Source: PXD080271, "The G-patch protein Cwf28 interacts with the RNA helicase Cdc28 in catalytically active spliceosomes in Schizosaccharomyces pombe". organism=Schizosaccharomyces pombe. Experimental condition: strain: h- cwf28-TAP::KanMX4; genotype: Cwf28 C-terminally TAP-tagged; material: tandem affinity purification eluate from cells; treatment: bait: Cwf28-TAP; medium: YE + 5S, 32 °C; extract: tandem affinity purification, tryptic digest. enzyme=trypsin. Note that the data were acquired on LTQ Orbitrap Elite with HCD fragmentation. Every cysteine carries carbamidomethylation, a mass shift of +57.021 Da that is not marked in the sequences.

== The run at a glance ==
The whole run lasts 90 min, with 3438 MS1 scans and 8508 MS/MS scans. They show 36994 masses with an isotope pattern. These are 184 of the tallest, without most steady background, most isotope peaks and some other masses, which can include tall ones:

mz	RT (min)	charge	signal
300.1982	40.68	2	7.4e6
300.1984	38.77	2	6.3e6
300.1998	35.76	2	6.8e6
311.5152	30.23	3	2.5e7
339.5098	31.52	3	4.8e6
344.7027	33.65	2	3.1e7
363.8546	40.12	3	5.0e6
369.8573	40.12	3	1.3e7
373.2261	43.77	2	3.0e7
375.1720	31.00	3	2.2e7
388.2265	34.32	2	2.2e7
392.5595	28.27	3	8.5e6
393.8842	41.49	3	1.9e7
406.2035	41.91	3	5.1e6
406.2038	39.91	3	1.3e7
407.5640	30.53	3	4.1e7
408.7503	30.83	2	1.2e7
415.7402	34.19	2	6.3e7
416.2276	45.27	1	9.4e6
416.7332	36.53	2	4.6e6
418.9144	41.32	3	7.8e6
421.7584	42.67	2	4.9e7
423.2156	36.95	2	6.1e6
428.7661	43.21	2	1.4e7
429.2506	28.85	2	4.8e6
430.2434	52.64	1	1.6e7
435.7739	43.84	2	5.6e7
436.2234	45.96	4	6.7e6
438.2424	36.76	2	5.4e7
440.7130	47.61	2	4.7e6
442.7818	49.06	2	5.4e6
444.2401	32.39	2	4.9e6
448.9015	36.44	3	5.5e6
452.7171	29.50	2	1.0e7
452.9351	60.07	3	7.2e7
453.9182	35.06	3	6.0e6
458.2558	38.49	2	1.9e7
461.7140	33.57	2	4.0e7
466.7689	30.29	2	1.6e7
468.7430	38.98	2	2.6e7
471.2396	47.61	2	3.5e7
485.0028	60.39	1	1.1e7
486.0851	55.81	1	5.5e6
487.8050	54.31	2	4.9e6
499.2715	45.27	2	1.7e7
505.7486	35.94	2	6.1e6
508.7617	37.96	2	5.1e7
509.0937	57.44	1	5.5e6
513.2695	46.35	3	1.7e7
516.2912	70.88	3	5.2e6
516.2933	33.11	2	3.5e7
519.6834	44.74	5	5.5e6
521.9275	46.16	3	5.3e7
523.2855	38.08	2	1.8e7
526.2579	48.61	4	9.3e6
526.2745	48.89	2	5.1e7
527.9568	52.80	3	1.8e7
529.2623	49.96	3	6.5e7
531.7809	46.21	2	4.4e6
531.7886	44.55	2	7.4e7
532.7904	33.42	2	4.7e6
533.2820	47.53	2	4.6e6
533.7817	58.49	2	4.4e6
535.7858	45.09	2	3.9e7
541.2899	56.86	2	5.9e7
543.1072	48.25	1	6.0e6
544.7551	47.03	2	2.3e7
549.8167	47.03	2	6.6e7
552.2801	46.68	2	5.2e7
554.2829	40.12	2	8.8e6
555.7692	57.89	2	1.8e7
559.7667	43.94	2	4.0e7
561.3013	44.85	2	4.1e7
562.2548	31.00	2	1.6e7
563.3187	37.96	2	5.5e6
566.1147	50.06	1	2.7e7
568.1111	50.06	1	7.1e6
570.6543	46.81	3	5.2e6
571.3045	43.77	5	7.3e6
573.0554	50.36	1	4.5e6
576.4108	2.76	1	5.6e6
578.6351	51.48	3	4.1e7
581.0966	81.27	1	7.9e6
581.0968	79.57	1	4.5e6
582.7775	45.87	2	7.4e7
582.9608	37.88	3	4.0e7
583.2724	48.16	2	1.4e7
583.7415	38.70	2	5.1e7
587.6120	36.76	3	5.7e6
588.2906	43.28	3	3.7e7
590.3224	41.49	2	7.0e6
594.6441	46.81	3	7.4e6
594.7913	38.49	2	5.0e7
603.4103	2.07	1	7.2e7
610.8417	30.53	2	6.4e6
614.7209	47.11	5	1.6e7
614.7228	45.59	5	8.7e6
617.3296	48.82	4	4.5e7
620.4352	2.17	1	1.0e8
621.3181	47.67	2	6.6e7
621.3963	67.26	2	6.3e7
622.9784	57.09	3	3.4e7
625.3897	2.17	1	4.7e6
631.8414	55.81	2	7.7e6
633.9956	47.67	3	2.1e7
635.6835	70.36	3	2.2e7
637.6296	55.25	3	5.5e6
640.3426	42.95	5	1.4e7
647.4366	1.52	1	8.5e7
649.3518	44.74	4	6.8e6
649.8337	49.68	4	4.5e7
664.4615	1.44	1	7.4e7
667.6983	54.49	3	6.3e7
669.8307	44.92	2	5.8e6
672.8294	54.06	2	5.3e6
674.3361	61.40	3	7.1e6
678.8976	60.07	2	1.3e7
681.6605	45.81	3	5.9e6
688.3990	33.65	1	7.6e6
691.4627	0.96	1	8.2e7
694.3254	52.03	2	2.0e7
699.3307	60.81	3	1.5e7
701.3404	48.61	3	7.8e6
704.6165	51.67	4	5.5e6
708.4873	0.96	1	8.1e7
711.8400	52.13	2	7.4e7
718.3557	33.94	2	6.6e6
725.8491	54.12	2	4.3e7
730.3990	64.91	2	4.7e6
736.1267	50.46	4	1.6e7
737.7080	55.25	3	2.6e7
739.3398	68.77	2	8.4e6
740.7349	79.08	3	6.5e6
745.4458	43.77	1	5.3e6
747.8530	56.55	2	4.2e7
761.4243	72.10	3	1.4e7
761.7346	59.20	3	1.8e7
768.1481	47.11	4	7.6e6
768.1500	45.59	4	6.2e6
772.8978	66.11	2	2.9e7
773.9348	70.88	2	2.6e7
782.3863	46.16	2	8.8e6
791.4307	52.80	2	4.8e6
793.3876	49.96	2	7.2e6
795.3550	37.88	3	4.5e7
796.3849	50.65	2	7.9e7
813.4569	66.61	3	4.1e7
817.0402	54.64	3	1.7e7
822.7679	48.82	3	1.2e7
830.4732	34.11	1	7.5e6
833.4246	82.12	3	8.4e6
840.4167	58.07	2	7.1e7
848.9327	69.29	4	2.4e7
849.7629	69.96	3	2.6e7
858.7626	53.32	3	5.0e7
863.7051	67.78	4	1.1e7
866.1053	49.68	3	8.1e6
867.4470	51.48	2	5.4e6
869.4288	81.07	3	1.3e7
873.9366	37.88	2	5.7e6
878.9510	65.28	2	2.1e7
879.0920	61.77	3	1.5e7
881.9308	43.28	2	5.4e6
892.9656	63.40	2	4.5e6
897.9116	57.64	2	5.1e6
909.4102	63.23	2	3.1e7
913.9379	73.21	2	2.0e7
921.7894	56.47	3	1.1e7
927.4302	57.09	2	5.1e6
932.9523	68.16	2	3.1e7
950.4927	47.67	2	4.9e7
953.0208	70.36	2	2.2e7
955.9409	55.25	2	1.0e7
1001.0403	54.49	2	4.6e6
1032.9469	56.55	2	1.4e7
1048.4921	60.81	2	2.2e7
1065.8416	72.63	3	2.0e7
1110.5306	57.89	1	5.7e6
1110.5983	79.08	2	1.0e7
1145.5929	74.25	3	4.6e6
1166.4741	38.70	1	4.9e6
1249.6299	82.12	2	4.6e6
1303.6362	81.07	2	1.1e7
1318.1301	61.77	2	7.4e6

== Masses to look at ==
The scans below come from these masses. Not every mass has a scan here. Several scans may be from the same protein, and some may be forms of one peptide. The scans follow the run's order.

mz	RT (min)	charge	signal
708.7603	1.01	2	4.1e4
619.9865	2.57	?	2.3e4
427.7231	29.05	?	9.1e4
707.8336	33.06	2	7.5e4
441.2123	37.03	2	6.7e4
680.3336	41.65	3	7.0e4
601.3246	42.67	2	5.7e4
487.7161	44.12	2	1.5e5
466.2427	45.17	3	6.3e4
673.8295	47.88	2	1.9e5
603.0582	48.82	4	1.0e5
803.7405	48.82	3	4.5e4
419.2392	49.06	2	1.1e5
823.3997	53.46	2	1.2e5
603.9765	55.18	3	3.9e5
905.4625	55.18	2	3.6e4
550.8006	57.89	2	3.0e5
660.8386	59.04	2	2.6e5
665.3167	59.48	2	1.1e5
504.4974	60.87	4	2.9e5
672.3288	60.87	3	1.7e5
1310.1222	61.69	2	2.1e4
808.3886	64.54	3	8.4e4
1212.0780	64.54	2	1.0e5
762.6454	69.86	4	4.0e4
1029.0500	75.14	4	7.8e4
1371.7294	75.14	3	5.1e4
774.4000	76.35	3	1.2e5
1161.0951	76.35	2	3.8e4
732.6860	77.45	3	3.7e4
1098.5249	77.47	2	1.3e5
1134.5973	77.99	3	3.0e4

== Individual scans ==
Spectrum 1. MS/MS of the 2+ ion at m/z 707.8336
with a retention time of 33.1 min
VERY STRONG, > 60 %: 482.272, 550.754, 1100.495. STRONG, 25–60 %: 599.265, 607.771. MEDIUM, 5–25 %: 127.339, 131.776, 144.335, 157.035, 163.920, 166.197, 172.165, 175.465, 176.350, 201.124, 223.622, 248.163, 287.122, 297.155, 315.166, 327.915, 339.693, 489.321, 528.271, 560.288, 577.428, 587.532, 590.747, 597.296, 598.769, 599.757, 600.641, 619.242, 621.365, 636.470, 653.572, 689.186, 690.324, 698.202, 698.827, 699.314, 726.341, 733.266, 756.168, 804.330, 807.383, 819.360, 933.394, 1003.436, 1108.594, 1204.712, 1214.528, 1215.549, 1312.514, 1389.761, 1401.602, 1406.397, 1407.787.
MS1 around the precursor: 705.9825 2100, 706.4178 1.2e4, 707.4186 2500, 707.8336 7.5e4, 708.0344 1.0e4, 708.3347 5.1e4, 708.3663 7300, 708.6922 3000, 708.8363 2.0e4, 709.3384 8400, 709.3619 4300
Likeliest peptide: LSNPNYEDPHTK - 0.99
Explained peaks: {"y2": 248.163, "y4": 482.272, "y5": 597.296, "y6": 726.341, "y8": 1003.436, "y9": 1100.495, "y9^2": 550.754, "y10": 1214.528, "y10^2": 607.771, "b2": 201.124, "b3": 315.166, "b8": 933.394, "y10-H2O^2": 598.769, "y10-NH3^2": 599.265, "b3-H2O": 297.155, "p-H2O^2": 698.827, "p-NH3^2": 699.314}

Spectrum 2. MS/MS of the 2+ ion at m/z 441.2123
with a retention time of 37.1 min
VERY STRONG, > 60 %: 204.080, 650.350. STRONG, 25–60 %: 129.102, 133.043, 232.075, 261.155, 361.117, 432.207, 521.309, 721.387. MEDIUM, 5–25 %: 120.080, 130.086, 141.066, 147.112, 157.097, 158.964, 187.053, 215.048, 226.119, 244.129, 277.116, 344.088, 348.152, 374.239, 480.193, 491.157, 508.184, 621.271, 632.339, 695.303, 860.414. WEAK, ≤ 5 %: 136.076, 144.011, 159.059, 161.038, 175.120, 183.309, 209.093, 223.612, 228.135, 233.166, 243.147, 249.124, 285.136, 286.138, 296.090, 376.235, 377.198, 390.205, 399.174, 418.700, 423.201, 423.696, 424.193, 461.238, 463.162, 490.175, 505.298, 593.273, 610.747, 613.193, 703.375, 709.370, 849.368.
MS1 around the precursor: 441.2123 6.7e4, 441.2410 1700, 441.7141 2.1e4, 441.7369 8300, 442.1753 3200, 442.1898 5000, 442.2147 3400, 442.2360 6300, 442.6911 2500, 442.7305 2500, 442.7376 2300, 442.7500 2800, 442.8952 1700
Likeliest peptide: CAEFINK - 0.99
Explained peaks: {"y1": 147.112, "y2": 261.155, "y3": 374.239, "y4": 521.309, "y5": 650.350, "y6": 721.387, "b2": 232.075, "b3": 361.117, "b4": 508.184, "b5": 621.271, "y1-H2O": 129.102, "y1-NH3": 130.086, "y2-H2O": 243.147, "y2-NH3": 244.129, "y5-H2O": 632.339, "y6-H2O": 703.375, "b4-H2O": 490.175, "a1": 133.043, "a2": 204.080, "a4": 480.193, "a5": 593.273, "p-H2O^2": 432.207, "internal-IN": 228.135, "internal-EF-CO": 249.124, "internal-EF": 277.116, "internal-AEF": 348.152, "internal-AEFI": 461.238, "F immonium": 120.080}

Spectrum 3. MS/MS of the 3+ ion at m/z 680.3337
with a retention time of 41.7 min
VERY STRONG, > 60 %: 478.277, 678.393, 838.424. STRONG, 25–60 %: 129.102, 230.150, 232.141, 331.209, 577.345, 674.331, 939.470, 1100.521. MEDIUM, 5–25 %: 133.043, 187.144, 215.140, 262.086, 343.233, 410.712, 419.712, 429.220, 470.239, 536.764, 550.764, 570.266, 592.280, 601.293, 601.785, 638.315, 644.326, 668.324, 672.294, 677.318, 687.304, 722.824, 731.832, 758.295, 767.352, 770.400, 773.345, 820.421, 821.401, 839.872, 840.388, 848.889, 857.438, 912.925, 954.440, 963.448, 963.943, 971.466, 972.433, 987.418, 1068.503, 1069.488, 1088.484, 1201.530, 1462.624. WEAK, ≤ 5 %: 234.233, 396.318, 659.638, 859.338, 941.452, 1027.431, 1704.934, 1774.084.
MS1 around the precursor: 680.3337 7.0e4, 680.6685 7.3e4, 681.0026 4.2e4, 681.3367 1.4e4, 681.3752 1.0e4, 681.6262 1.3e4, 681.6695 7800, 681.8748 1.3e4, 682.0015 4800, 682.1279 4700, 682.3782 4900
Likeliest peptide: ITKPSQDSNETCTVFVGR - 0.99
Explained peaks: {"y2": 232.141, "y3": 331.209, "y4": 478.277, "y5": 577.345, "y6": 678.393, "y7": 838.424, "y7^2": 419.712, "y8": 939.470, "y8^2": 470.239, "y9": 1068.503, "y15^2": 848.889, "y16^2": 912.925, "y17^2": 963.448, "b2": 215.140, "b3": 343.233, "b7": 770.400, "b8": 857.438, "b8^2": 429.220, "b9": 971.466, "b10": 1100.521, "b10^2": 550.764, "b11^2": 601.293, "b13": 1462.624, "b13^2": 731.832, "y7-H2O": 820.421, "y7-NH3": 821.401, "y7-H2O^2": 410.712, "y15-H2O^2": 839.872, "b9-NH3": 954.440, "b11-H2O^2": 592.280, "b12-H2O^2": 672.294, "b13-H2O^2": 722.824, "a2": 187.144, "p-H2O^3": 674.331, "internal-TK": 230.150, "internal-TC": 262.086, "C(cam) immonium": 133.043, "y17^2 isotope": 963.943}

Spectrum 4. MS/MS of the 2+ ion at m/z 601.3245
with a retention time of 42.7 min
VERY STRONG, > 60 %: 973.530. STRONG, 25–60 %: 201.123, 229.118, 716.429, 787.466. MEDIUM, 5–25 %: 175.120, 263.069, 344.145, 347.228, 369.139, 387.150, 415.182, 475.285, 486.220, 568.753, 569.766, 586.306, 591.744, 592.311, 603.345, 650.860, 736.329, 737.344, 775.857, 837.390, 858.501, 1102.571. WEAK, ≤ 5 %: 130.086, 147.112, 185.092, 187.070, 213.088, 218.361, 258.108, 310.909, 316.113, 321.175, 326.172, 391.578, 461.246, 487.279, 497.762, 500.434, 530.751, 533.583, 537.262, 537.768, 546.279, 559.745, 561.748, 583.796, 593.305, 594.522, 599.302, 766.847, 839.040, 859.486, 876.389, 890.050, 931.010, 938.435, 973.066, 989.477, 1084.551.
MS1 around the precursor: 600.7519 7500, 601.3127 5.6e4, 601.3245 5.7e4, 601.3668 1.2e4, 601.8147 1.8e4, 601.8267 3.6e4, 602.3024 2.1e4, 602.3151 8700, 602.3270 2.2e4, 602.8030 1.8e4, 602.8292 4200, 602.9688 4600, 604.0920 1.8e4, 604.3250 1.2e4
Likeliest peptide: VEDAALQQSLK - 0.99
Explained peaks: {"y1": 147.112, "y3": 347.228, "y4": 475.285, "y5": 603.345, "y6": 716.429, "y7": 787.466, "y8": 858.501, "y9": 973.530, "y10": 1102.571, "b2": 229.118, "b3": 344.145, "b4": 415.182, "b5": 486.220, "b6": 599.302, "y1-NH3": 130.086, "a2": 201.123, "internal-DA": 187.070, "internal-DAA": 258.108, "internal-EDA": 316.113, "internal-EDAA": 387.150}

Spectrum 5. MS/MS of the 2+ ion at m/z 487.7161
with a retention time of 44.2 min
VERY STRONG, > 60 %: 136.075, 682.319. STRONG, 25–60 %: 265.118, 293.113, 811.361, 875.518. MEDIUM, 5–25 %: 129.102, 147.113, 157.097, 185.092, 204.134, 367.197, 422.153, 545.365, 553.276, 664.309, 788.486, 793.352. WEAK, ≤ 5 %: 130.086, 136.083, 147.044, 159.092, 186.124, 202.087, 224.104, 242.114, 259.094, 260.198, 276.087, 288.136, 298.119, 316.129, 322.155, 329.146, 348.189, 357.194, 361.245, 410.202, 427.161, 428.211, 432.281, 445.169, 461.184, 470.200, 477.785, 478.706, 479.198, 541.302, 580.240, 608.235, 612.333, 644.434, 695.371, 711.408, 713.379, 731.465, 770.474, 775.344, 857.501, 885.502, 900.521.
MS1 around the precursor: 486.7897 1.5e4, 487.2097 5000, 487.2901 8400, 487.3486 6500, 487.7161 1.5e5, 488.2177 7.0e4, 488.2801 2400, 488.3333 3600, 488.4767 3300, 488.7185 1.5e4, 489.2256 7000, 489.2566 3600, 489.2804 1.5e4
Likeliest peptide: YEEWYGK - 0.99
Explained peaks: {"y1": 147.113, "y2": 204.134, "y3": 367.197, "y4": 553.276, "y5": 682.319, "y6": 811.361, "b2": 293.113, "b3": 422.153, "b4": 608.235, "y1-H2O": 129.102, "y1-NH3": 130.086, "y2-H2O": 186.124, "y5-H2O": 664.309, "y6-H2O": 793.352, "a2": 265.118, "a4": 580.240, "p-H2O^2": 478.706, "p-NH3^2": 479.198, "internal-EE": 259.094, "internal-EW-CO": 288.136, "internal-EW-H2O": 298.119, "internal-EW": 316.129, "internal-EEW-H2O": 427.161, "internal-EEW": 445.169, "Y immonium": 136.075, "W immonium": 159.092}

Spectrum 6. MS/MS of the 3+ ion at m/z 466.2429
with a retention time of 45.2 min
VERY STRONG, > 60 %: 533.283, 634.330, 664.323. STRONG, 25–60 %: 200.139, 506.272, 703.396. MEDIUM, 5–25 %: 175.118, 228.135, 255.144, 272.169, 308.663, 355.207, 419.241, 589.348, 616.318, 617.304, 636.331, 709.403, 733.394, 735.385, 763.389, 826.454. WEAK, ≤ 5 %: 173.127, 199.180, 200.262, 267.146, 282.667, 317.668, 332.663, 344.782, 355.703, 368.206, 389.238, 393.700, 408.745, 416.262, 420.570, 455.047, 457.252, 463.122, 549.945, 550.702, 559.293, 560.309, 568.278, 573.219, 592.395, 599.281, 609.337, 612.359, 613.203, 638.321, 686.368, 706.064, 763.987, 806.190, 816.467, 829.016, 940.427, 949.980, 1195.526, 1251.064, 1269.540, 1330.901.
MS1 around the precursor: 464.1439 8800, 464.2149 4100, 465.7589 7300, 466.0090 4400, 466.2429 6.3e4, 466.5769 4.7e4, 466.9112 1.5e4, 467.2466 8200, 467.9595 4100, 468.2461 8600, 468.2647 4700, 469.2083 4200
Likeliest peptide: RVYNMVQSFPR - 0.99
Explained peaks: {"y1": 175.118, "y2": 272.169, "y4": 506.272, "y5": 634.330, "y5^2": 317.668, "y6": 733.394, "b3": 419.241, "b4": 533.283, "b4^2": 267.146, "b5": 664.323, "b5^2": 332.663, "b6": 763.389, "y2-NH3": 255.144, "y5-H2O": 616.318, "y5-NH3": 617.304, "y5-H2O^2": 308.663, "a5": 636.331, "internal-VQ-CO": 200.139, "internal-VQ": 228.135}

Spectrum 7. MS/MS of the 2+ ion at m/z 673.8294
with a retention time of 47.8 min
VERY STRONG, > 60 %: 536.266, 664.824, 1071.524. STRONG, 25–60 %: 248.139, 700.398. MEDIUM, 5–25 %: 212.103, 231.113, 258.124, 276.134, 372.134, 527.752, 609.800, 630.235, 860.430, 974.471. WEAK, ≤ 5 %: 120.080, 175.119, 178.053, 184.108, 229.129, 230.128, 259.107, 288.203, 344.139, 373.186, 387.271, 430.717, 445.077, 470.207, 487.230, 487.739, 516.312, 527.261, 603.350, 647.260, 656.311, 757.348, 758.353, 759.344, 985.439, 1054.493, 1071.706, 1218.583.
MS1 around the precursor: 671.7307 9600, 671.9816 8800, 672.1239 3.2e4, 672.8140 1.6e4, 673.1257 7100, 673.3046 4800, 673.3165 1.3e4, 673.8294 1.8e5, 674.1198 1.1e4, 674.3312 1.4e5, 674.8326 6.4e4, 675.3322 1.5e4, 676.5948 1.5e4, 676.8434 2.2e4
Likeliest peptide: QFPNCPSEVIR - 0.99
Explained peaks: {"y1": 175.119, "y2": 288.203, "y3": 387.271, "y4": 516.312, "y5": 603.350, "y6": 700.398, "y7": 860.430, "y7^2": 430.717, "y8": 974.471, "y8^2": 487.739, "y9": 1071.524, "y9^2": 536.266, "y10": 1218.583, "y10^2": 609.800, "b2": 276.134, "b3": 373.186, "b4": 487.230, "b5": 647.260, "y9-NH3": 1054.493, "y9-H2O^2": 527.261, "y9-NH3^2": 527.752, "b2-H2O": 258.124, "b2-NH3": 259.107, "b4-NH3": 470.207, "b5-NH3": 630.235, "a2": 248.139, "p-H2O^2": 664.824, "internal-PN-CO": 184.108, "internal-PN": 212.103, "internal-PNC": 372.134, "F immonium": 120.080}

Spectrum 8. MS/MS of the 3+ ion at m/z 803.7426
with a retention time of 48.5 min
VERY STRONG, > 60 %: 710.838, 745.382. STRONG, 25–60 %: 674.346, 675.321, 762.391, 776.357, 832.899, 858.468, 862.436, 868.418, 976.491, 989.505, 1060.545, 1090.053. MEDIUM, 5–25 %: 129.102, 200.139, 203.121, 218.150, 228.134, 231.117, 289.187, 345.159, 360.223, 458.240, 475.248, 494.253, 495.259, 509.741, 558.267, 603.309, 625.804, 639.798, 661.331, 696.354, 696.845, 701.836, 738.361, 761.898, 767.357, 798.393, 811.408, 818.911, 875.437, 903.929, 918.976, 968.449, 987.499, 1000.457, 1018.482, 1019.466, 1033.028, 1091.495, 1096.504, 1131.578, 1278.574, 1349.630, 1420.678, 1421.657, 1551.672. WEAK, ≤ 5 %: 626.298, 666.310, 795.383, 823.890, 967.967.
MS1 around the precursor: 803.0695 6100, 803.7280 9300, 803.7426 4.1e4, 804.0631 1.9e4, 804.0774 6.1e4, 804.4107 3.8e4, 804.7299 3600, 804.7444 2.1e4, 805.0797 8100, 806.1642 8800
Likeliest peptide: MVNLDLSNPRPANPQPYAQQR - 0.90
Explained peaks: {"y6": 762.391, "y8": 987.499, "y8^2": 494.253, "y13^2": 761.898, "y14^2": 818.911, "y15^2": 862.436, "y16^2": 918.976, "y17^2": 976.491, "y18^2": 1033.028, "y19^2": 1090.053, "b2": 231.117, "b3": 345.159, "b4": 458.240, "y17-NH3^2": 967.967, "a2": 203.121}

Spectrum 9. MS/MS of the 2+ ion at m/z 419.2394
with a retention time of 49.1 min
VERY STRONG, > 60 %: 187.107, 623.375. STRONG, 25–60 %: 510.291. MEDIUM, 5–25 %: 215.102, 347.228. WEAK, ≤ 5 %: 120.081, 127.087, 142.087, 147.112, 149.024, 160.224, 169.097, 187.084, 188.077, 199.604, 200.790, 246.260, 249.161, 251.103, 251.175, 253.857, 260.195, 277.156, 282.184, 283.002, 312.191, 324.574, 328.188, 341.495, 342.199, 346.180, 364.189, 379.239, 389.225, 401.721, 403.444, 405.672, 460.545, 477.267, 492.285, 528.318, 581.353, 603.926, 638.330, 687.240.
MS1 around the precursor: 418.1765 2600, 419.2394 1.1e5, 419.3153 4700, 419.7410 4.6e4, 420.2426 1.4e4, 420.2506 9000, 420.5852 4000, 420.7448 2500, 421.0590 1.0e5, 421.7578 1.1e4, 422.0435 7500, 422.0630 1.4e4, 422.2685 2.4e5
Likeliest peptide: DVIYSLK - 0.99
Explained peaks: {"y1": 147.112, "y2": 260.195, "y3": 347.228, "y4": 510.291, "y5": 623.375, "y5^2": 312.191, "b2": 215.102, "b3": 328.188, "y4-H2O": 492.285, "a2": 187.107, "internal-IY-CO": 249.161, "internal-YS": 251.103, "internal-IY": 277.156, "internal-IYS": 364.189, "internal-IYSL": 477.267}

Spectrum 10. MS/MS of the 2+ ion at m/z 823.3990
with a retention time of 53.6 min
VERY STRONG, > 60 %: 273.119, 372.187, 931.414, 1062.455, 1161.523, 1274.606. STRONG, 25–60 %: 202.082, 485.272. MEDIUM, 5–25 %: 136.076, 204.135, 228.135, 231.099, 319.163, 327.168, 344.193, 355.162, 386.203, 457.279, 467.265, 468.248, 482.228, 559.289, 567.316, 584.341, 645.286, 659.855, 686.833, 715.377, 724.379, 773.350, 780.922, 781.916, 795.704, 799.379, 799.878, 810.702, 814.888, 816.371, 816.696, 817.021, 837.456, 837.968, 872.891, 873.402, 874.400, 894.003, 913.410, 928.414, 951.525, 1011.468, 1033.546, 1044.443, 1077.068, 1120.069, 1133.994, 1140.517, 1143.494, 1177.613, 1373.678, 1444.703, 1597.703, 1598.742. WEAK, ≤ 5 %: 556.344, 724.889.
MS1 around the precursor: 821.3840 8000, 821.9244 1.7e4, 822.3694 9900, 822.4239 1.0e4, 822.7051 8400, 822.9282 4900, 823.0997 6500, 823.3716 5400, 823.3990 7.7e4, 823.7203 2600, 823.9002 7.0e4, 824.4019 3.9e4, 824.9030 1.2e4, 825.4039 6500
Likeliest peptide: SNAVIVMGTQYYDGK - 0.99
Explained peaks: {"y2": 204.135, "y3": 319.163, "y4": 482.228, "y5": 645.286, "y6": 773.350, "y7": 874.400, "y8": 931.414, "y9": 1062.455, "y10": 1161.523, "y11": 1274.606, "y12": 1373.678, "y13": 1444.703, "b2": 202.082, "b3": 273.119, "b4": 372.187, "b5": 485.272, "b6": 584.341, "b7": 715.377, "y8-H2O": 913.410, "y9-H2O": 1044.443, "b4-NH3": 355.162, "b5-H2O": 467.265, "b5-NH3": 468.248, "b6-NH3": 567.316, "a4": 344.193, "a5": 457.279, "a6": 556.344, "p-NH3^2": 814.888, "Y immonium": 136.076}

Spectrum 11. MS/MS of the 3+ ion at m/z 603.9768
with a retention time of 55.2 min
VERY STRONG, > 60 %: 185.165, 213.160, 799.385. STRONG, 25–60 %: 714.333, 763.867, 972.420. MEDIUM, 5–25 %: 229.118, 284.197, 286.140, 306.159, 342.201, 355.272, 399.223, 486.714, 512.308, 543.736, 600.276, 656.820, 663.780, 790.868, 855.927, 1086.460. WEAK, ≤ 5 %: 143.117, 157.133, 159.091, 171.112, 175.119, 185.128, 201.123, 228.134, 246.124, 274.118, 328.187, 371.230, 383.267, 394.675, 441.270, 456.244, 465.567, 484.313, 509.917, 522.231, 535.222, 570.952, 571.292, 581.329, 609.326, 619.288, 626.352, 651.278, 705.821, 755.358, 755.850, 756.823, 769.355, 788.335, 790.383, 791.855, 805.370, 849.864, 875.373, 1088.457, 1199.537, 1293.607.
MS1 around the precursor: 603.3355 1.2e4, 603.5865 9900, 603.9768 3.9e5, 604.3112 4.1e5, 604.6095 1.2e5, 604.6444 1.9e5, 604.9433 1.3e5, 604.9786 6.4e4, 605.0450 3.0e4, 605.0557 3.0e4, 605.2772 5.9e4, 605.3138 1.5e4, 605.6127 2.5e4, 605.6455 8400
Likeliest peptide: VLAVDLLNPSHESEMR - 0.99
Explained peaks: {"y1": 175.119, "y2": 306.159, "y4": 522.231, "y5": 651.278, "y6": 788.335, "y6^2": 394.675, "y7": 875.373, "y8": 972.420, "y8^2": 486.714, "y9": 1086.460, "y9^2": 543.736, "y10": 1199.537, "y10^2": 600.276, "y11^2": 656.820, "y12^2": 714.333, "y13^2": 763.867, "y14^2": 799.385, "y15^2": 855.927, "y15^3": 570.952, "b2": 213.160, "b3": 284.197, "b4": 383.267, "y9-NH3^2": 535.222, "y12-NH3^2": 705.821, "y13-NH3^2": 755.358, "y14-H2O^2": 790.383, "y14-NH3^2": 790.868, "a2": 185.165, "a4": 355.272, "internal-AV-CO": 143.117, "internal-LA-CO": 157.133, "internal-AV": 171.112, "internal-LA": 185.128, "internal-DL-CO": 201.123, "internal-LN": 228.134, "internal-DL": 229.118, "internal-AVD": 286.140, "internal-VDL": 328.187, "internal-DLL": 342.201, "internal-LAVD": 399.223, "internal-VDLL": 441.270, "internal-DLLN": 456.244, "y15^3 isotope": 571.292}

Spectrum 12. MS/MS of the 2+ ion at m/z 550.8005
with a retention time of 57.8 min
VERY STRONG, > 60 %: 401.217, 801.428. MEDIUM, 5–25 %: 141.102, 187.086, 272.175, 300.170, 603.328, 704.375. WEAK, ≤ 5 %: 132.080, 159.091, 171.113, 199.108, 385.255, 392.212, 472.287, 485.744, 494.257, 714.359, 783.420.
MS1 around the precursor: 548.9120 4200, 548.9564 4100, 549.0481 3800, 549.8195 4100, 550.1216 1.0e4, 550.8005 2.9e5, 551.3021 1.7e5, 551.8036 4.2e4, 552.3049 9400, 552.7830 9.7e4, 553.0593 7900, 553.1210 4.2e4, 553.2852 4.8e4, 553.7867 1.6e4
Likeliest peptide: LWPTMSPLR - 0.99
Explained peaks: {"y3": 385.255, "y4": 472.287, "y5": 603.328, "y6": 704.375, "y7": 801.428, "y7^2": 401.217, "y8^2": 494.257, "b2": 300.170, "y7-H2O": 783.420, "y7-H2O^2": 392.212, "y8-NH3^2": 485.744, "a2": 272.175, "internal-PT-CO": 171.113, "internal-PT": 199.108, "W immonium": 159.091}

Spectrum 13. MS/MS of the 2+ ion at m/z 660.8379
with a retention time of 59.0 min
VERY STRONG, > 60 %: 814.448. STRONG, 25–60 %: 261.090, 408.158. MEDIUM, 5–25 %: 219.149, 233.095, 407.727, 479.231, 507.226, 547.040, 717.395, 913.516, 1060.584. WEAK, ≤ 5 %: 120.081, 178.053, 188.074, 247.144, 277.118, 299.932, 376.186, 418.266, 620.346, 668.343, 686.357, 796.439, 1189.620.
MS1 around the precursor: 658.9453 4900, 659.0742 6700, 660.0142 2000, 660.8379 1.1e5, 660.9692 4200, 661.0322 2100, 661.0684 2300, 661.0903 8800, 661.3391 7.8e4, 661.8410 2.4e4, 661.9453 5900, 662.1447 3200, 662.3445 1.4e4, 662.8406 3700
Likeliest peptide: MEFVPPAMGTLK - 0.99
Explained peaks: {"y4": 418.266, "y6": 620.346, "y7": 717.395, "y8": 814.448, "y8^2": 407.727, "y9": 913.516, "y10": 1060.584, "y11": 1189.620, "b2": 261.090, "b3": 408.158, "b4": 507.226, "y8-H2O": 796.439, "a2": 233.095, "a4": 479.231, "internal-FV-CO": 219.149, "internal-FV": 247.144, "internal-EF": 277.118, "internal-EFV": 376.186, "F immonium": 120.081}

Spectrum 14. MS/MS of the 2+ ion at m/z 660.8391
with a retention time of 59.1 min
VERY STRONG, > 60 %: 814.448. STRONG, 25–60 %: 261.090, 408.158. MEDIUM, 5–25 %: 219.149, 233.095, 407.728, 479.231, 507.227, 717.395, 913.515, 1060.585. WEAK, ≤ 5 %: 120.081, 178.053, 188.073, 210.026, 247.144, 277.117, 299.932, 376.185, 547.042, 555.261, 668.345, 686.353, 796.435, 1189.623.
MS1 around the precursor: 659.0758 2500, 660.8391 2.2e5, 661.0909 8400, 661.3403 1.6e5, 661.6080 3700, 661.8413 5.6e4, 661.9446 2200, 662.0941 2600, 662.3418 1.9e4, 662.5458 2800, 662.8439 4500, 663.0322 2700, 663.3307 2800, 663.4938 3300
The same precursor as scan 13 and at about the same time. Shared peaks include that scan's b3, b4, y7, y8, y8^2, y9, y10 and y11.
Likeliest peptide: MEFVPPAMGTLK - 0.90
Explained peaks: {"y7": 717.395, "y8": 814.448, "y8^2": 407.728, "y9": 913.515, "y10": 1060.585, "y11": 1189.623, "b2": 261.090, "b3": 408.158, "b4": 507.227, "y8-H2O": 796.435, "a2": 233.095, "a4": 479.231, "internal-FV-CO": 219.149, "internal-FV": 247.144, "internal-EF": 277.117, "internal-EFV": 376.185, "internal-PPAMGT": 555.261, "F immonium": 120.081}

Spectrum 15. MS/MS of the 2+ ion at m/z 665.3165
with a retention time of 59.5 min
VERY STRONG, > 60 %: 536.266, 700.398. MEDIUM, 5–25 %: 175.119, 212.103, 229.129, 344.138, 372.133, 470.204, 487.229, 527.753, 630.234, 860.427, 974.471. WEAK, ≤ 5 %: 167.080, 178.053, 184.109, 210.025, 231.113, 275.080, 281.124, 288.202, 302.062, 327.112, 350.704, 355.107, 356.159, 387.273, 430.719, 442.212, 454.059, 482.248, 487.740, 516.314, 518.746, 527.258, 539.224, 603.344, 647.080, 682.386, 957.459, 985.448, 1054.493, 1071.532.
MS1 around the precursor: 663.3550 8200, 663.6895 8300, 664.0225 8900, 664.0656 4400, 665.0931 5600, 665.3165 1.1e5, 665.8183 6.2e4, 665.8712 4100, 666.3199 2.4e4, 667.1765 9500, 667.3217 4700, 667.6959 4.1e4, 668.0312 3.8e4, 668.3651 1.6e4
Relative to scan 7, the neutral mass is about 17.03 Da lighter. The peaks in common include scan 7's y5, y6, y7, y7^2, y8, y8^2, y9 and y9^2. Moved by the same mass: that scan's b3 to 356.159, b4 to 470.204, b5 to 630.234.
Likeliest peptide: [Gln->pyro-Glu]-QFPNCPSEVIR - 0.99
Explained peaks: {"y1": 175.119, "y2": 288.202, "y3": 387.273, "y4": 516.314, "y5": 603.344, "y6": 700.398, "y6^2": 350.704, "y7": 860.427, "y7^2": 430.719, "y8": 974.471, "y8^2": 487.740, "y9": 1071.532, "y9^2": 536.266, "b3": 356.159, "b4": 470.204, "b5": 630.234, "y6-H2O": 682.386, "y9-NH3": 1054.493, "y9-H2O^2": 527.258, "y9-NH3^2": 527.753, "a2": 231.113, "a4": 442.212, "internal-PN-CO": 184.109, "internal-PN": 212.103, "internal-NC": 275.080, "internal-PNC": 372.133}

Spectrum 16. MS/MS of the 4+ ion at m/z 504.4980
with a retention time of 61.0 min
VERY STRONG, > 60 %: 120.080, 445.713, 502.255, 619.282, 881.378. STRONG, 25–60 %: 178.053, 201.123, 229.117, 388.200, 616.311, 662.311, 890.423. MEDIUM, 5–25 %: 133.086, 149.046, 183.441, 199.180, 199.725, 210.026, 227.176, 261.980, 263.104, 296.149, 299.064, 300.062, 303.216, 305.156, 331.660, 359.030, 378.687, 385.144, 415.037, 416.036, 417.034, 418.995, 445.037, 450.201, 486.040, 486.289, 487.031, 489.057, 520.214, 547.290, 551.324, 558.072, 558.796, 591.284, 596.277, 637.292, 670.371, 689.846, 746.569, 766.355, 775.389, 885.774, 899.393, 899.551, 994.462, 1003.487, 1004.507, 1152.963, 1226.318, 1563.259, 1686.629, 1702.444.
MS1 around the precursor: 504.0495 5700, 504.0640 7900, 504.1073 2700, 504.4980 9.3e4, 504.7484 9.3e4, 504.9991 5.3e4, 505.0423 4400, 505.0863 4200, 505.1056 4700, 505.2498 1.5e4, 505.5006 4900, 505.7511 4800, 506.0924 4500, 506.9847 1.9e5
Likeliest peptide: EGVHDVFDIIDLDDEKR - 0.99
Explained peaks: {"y2": 303.216, "y4": 547.290, "y5": 662.311, "y5^2": 331.660, "y6": 775.389, "y6^2": 388.200, "y7": 890.423, "y7^2": 445.713, "y8": 1003.487, "y8^2": 502.255, "y9^2": 558.796, "y10^2": 616.311, "y11^2": 689.846, "b6": 637.292, "b8": 899.393, "b8^2": 450.201, "b5-H2O": 520.214, "b6-H2O": 619.282, "b7-H2O": 766.355, "b8-H2O": 881.378, "b9-H2O": 994.462, "internal-II-CO": 199.180, "internal-DI-CO": 201.123, "internal-II": 227.176, "internal-DI": 229.117, "internal-FD": 263.104, "F immonium": 120.080}

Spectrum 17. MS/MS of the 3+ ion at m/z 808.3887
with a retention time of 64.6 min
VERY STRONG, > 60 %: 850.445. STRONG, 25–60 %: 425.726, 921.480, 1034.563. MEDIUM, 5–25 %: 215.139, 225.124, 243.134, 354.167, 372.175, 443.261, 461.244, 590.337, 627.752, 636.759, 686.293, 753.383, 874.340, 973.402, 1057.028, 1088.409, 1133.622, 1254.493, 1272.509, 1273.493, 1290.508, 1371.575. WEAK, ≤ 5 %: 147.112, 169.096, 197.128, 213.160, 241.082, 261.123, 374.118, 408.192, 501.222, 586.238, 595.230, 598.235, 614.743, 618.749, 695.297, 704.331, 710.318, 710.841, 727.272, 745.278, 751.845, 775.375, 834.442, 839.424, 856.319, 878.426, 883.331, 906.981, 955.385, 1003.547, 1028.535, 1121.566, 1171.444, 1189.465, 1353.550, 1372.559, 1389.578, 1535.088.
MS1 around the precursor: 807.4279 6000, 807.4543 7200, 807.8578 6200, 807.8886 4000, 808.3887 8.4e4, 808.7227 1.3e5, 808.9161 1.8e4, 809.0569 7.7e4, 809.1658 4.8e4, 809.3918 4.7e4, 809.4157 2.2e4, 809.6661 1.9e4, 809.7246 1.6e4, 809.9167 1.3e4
Likeliest peptide: ELEEDEEVDTTVIAPYFPAQK - 0.99
Explained peaks: {"y1": 147.112, "y4": 443.261, "y5": 590.337, "y6": 753.383, "y7": 850.445, "y7^2": 425.726, "y8": 921.480, "y8^2": 461.244, "y9": 1034.563, "y10": 1133.622, "b2": 243.134, "b3": 372.175, "b4": 501.222, "b6": 745.278, "b7": 874.340, "b8": 973.402, "b9": 1088.409, "b10": 1189.465, "b11": 1290.508, "b12": 1389.578, "b2-H2O": 225.124, "b3-H2O": 354.167, "b5-H2O": 598.235, "b6-H2O": 727.272, "b7-H2O": 856.319, "b8-H2O": 955.385, "b10-H2O": 1171.444, "b11-H2O": 1272.509, "b12-H2O": 1371.575, "a2": 215.139, "internal-AP": 169.096, "internal-VI": 213.160, "internal-PY": 261.123, "internal-EED": 374.118, "internal-PYF": 408.192}

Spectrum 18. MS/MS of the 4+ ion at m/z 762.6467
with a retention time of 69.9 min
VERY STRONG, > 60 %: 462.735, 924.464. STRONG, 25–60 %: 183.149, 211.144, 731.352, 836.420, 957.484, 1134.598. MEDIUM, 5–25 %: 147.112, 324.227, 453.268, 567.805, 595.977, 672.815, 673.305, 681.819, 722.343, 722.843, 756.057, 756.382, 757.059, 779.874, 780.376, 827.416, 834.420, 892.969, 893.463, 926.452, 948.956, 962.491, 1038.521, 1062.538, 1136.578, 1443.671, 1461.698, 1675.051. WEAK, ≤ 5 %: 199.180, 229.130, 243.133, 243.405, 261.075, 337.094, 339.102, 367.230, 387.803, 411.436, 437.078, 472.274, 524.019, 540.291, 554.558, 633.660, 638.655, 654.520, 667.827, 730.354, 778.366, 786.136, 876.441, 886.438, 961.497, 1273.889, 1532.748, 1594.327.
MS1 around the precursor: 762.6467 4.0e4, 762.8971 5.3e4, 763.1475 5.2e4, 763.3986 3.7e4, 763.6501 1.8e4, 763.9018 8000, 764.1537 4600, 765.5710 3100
Likeliest peptide: YKDDEHIVNFTVPLLEPLPPCYFIK - 0.90
Explained peaks: {"y1": 147.112, "y5": 730.354, "y6": 827.416, "y7": 924.464, "y7^2": 462.735, "y9": 1134.598, "y9^2": 567.805, "b11^2": 681.819, "b12": 1461.698, "b12^2": 731.352, "b13^2": 779.874, "b14^2": 836.420, "b15^2": 892.969, "b16^2": 957.484, "b16^3": 638.655, "b18^2": 1062.538, "b11-H2O^2": 672.815, "b11-NH3^2": 673.305, "b12-H2O": 1443.671, "b12-H2O^2": 722.343, "b12-NH3^2": 722.843, "internal-PL-CO": 183.149, "internal-PL": 211.144, "internal-LE": 243.133, "internal-PLL": 324.227, "internal-PLLE": 453.268, "b13^2 isotope": 780.376, "b15^2 isotope": 893.463}

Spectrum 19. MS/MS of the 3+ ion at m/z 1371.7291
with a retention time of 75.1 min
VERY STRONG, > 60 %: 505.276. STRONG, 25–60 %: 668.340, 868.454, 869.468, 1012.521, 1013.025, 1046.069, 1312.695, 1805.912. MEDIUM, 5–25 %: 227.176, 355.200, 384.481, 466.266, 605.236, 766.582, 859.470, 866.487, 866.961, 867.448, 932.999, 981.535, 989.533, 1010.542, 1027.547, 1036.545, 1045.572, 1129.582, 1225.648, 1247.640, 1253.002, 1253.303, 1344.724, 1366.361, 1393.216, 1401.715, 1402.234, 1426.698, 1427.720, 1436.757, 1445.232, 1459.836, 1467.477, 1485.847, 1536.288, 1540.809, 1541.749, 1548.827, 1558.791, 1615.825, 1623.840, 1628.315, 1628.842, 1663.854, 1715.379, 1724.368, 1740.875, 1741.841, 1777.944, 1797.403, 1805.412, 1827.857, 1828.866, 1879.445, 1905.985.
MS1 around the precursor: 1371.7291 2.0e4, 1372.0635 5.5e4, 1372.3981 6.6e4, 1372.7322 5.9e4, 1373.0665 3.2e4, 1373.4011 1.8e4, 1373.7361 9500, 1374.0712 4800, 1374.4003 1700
Likeliest peptide: LIMPEKFPAPTPLLDLQNAPVSSLNNPSFISLYPNFK - 0.90
Explained peaks: {"y4": 505.276, "y5": 668.340, "y7": 868.454, "y8": 981.535, "y11": 1312.695, "y13": 1540.809, "y15": 1740.875, "y18^2": 1012.521, "b2": 227.176, "b7": 859.470, "b9": 1027.547, "b11": 1225.648, "b19^2": 1045.572, "b9-NH3": 1010.542, "y18^2 isotope": 1013.025, "b19^2 isotope": 1046.069}

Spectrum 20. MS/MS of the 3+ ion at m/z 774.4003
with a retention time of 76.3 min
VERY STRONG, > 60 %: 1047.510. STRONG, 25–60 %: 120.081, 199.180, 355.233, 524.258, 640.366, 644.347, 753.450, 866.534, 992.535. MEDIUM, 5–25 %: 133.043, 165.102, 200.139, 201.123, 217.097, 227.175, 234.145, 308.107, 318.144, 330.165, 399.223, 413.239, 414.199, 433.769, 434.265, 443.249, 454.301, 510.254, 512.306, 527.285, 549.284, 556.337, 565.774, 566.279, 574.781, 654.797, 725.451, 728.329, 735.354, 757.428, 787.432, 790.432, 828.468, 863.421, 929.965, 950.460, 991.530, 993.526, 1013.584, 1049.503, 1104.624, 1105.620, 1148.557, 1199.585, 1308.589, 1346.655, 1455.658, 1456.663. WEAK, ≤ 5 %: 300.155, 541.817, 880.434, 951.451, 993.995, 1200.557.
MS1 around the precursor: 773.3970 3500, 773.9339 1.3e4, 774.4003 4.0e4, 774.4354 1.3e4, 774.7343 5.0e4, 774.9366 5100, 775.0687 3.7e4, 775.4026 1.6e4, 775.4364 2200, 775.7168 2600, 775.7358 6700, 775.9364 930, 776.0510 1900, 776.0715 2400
Likeliest peptide: LIQVADLIFCTPSQWDSLSK - 0.99
Explained peaks: {"y2": 234.145, "y4": 434.265, "y5": 549.284, "y7": 863.421, "y8": 950.460, "y9": 1047.510, "y9^2": 524.258, "y10": 1148.557, "y10^2": 574.781, "y11": 1308.589, "y11^2": 654.797, "y12": 1455.658, "y12^2": 728.329, "b2": 227.175, "b3": 355.233, "b4": 454.301, "b6": 640.366, "b7": 753.450, "b8": 866.534, "y10-H2O^2": 565.774, "a2": 199.180, "a7": 725.451, "internal-SL": 201.123, "internal-ADL": 300.155, "internal-FC": 308.107, "internal-VADL": 399.223, "internal-ADLI": 413.239, "internal-QVAD": 414.199, "F immonium": 120.081, "C(cam) immonium": 133.043, "y10-H2O^2 isotope": 566.279, "y12 isotope": 1456.663}

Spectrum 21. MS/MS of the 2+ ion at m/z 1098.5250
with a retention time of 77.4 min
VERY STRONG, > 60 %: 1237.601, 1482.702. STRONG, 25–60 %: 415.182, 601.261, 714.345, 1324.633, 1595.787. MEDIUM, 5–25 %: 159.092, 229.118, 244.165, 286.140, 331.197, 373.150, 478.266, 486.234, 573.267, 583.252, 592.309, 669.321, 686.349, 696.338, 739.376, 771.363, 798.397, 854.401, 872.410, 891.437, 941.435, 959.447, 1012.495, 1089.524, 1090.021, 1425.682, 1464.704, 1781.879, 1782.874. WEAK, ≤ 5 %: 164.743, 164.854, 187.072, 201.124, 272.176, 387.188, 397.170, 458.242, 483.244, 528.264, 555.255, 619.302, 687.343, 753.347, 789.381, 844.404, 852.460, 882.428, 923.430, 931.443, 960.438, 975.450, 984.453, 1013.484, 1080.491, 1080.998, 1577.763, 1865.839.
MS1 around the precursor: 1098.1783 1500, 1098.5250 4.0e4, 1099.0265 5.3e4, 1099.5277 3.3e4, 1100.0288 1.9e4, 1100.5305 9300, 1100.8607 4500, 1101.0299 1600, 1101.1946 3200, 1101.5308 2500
Likeliest peptide: DLGEWLGTSPQCIFNFSPK - 0.99
Explained peaks: {"y2": 244.165, "y3": 331.197, "y4": 478.266, "y5": 592.309, "y6": 739.376, "y7": 852.460, "y8": 1012.495, "y10": 1237.601, "y10^2": 619.302, "y11": 1324.633, "y12": 1425.682, "y13": 1482.702, "y14": 1595.787, "y14^2": 798.397, "y15": 1781.879, "y15^2": 891.437, "b2": 229.118, "b3": 286.140, "b4": 415.182, "b5": 601.261, "b6": 714.345, "b7": 771.363, "b8": 872.410, "b9": 959.447, "b16": 1865.839, "y13-H2O": 1464.704, "y14-H2O": 1577.763, "y15-H2O^2": 882.428, "b4-H2O": 397.170, "b5-H2O": 583.252, "b6-H2O": 696.338, "b8-H2O": 854.401, "b9-H2O": 941.435, "a2": 201.124, "a4": 387.188, "a5": 573.267, "a6": 686.349, "p-H2O^2": 1089.524, "p-NH3^2": 1090.021, "internal-GE": 187.072, "internal-GEW": 373.150, "internal-WLGT": 458.242, "internal-LGEW": 486.234, "W immonium": 159.092, "y15 isotope": 1782.874}

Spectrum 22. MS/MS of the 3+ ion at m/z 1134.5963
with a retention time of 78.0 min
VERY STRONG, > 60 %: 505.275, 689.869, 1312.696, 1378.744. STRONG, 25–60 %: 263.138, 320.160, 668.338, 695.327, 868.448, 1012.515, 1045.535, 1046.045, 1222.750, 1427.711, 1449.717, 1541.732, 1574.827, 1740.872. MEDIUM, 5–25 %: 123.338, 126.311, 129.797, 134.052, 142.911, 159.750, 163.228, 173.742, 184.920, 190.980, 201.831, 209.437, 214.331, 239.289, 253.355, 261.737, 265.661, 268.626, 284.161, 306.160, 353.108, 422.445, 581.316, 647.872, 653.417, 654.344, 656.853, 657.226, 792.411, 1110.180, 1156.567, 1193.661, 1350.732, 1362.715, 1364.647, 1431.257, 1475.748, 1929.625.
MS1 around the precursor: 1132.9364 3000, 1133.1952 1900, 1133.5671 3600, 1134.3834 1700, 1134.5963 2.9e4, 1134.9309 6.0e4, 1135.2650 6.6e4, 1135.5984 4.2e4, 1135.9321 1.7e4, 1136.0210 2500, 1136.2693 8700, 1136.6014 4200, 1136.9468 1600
Relative to scan 19, this peptide measures about 711.40 Da lighter. Shared peaks include scan 19's y4, y5, y7, y11, y15 and y18^2.
Likeliest peptide: FPAPTPLLDLQNAPVSSLNNPSFISLYPNFK - 0.90
Explained peaks: {"y4": 505.275, "y5": 668.338, "y7": 868.448, "y11": 1312.696, "y11^2": 656.853, "y15": 1740.872, "y18^2": 1012.515, "b11": 1193.661, "b13": 1378.744, "b15": 1574.827, "a13": 1350.732, "internal-PVS": 284.161}

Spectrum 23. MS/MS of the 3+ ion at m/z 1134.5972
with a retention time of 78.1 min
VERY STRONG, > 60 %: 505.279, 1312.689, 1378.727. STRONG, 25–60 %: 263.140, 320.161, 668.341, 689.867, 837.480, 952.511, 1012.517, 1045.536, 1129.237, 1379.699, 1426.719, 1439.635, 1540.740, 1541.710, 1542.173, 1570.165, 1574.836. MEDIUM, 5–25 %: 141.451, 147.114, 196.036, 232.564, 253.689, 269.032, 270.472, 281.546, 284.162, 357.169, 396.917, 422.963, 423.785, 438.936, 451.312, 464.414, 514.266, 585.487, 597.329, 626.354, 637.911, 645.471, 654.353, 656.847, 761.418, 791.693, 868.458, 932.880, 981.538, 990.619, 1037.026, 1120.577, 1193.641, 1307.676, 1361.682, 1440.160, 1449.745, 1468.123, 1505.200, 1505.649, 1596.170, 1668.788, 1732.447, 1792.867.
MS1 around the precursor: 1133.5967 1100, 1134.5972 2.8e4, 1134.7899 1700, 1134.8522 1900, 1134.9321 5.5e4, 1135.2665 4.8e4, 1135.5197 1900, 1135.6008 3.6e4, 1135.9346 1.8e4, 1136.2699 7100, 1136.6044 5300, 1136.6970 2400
Same precursor as scan 22 and at about the same time. Recurring here: that scan's b13, b15, y4, y5, y7, y11, y11^2 and y18^2.
Likeliest peptide: FPAPTPLLDLQNAPVSSLNNPSFISLYPNFK - 0.90
Explained peaks: {"y1": 147.114, "y4": 505.279, "y5": 668.341, "y7": 868.458, "y8": 981.538, "y11": 1312.689, "y11^2": 656.847, "y12": 1426.719, "y18^2": 1012.517, "b5": 514.266, "b8": 837.480, "b9": 952.511, "b11": 1193.641, "b12": 1307.676, "b13": 1378.727, "b15": 1574.836}

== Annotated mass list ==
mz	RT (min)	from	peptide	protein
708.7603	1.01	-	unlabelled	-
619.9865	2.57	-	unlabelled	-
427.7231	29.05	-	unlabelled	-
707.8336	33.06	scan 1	LSNPNYEDPHTK	brr2
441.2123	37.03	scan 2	CAEFINK	brr2
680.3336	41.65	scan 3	ITKPSQDSNETCTVFVGR	gar2
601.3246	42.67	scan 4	VEDAALQQSLK	brr2
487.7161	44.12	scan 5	YEEWYGK	brr2
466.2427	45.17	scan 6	RVYNMVQSFPR	brr2
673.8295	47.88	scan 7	QFPNCPSEVIR	brr2
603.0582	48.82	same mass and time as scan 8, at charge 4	MVNLDLSNPRPANPQPYAQQR	gar2
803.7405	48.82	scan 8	MVNLDLSNPRPANPQPYAQQR	gar2
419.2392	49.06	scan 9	DVIYSLK	brr2
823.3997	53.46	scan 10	SNAVIVMGTQYYDGK	brr2
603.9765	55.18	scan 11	VLAVDLLNPSHESEMR	rps27
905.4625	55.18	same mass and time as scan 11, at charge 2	VLAVDLLNPSHESEMR	rps27
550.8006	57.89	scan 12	LWPTMSPLR	brr2
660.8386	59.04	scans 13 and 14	MEFVPPAMGTLK	brr2
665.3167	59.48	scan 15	[Gln->pyro-Glu]-QFPNCPSEVIR	brr2
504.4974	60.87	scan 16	EGVHDVFDIIDLDDEKR	brr2
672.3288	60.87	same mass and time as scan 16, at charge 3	EGVHDVFDIIDLDDEKR	brr2
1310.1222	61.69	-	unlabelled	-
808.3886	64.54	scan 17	ELEEDEEVDTTVIAPYFPAQK	brr2
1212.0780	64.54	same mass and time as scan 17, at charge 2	ELEEDEEVDTTVIAPYFPAQK	brr2
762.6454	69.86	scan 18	YKDDEHIVNFTVPLLEPLPPCYFIK	brr2
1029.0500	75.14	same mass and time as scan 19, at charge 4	LIMPEKFPAPTPLLDLQNAPVSSLNNPSFISLYPNFK	brr2
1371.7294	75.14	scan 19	LIMPEKFPAPTPLLDLQNAPVSSLNNPSFISLYPNFK	brr2
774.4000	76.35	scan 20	LIQVADLIFCTPSQWDSLSK	brr2
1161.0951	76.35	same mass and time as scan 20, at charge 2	LIQVADLIFCTPSQWDSLSK	brr2
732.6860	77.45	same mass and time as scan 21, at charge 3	DLGEWLGTSPQCIFNFSPK	brr2
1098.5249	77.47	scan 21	DLGEWLGTSPQCIFNFSPK	brr2
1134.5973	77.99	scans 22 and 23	FPAPTPLLDLQNAPVSSLNNPSFISLYPNFK	brr2

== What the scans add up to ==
- Scans 1, 2, 4, 5, 6, 7, 9, 10, 12, 13, 14, 15, 16, 17, 18, 19, 20, 21, 22 and 23: 17 peptides of Pre-mRNA-splicing factor brr2 (brr2, Q9UT24). These scans cover residues 1160-1179, 1211-1221, 1283-1307, 1327-1363, 1427-1433, 1456-1475, 1537-1555, 1639-1649, 1684-1690, 1693-1707, 1915-1926, 2013-2029, 2043-2049, 2080-2100 and 2130-2141 of its 2176 residues.
- Scans 3 and 8: 2 peptides of Protein gar2 (gar2, P41891). These scans cover residues 252-269 and 333-353 of its 500 residues.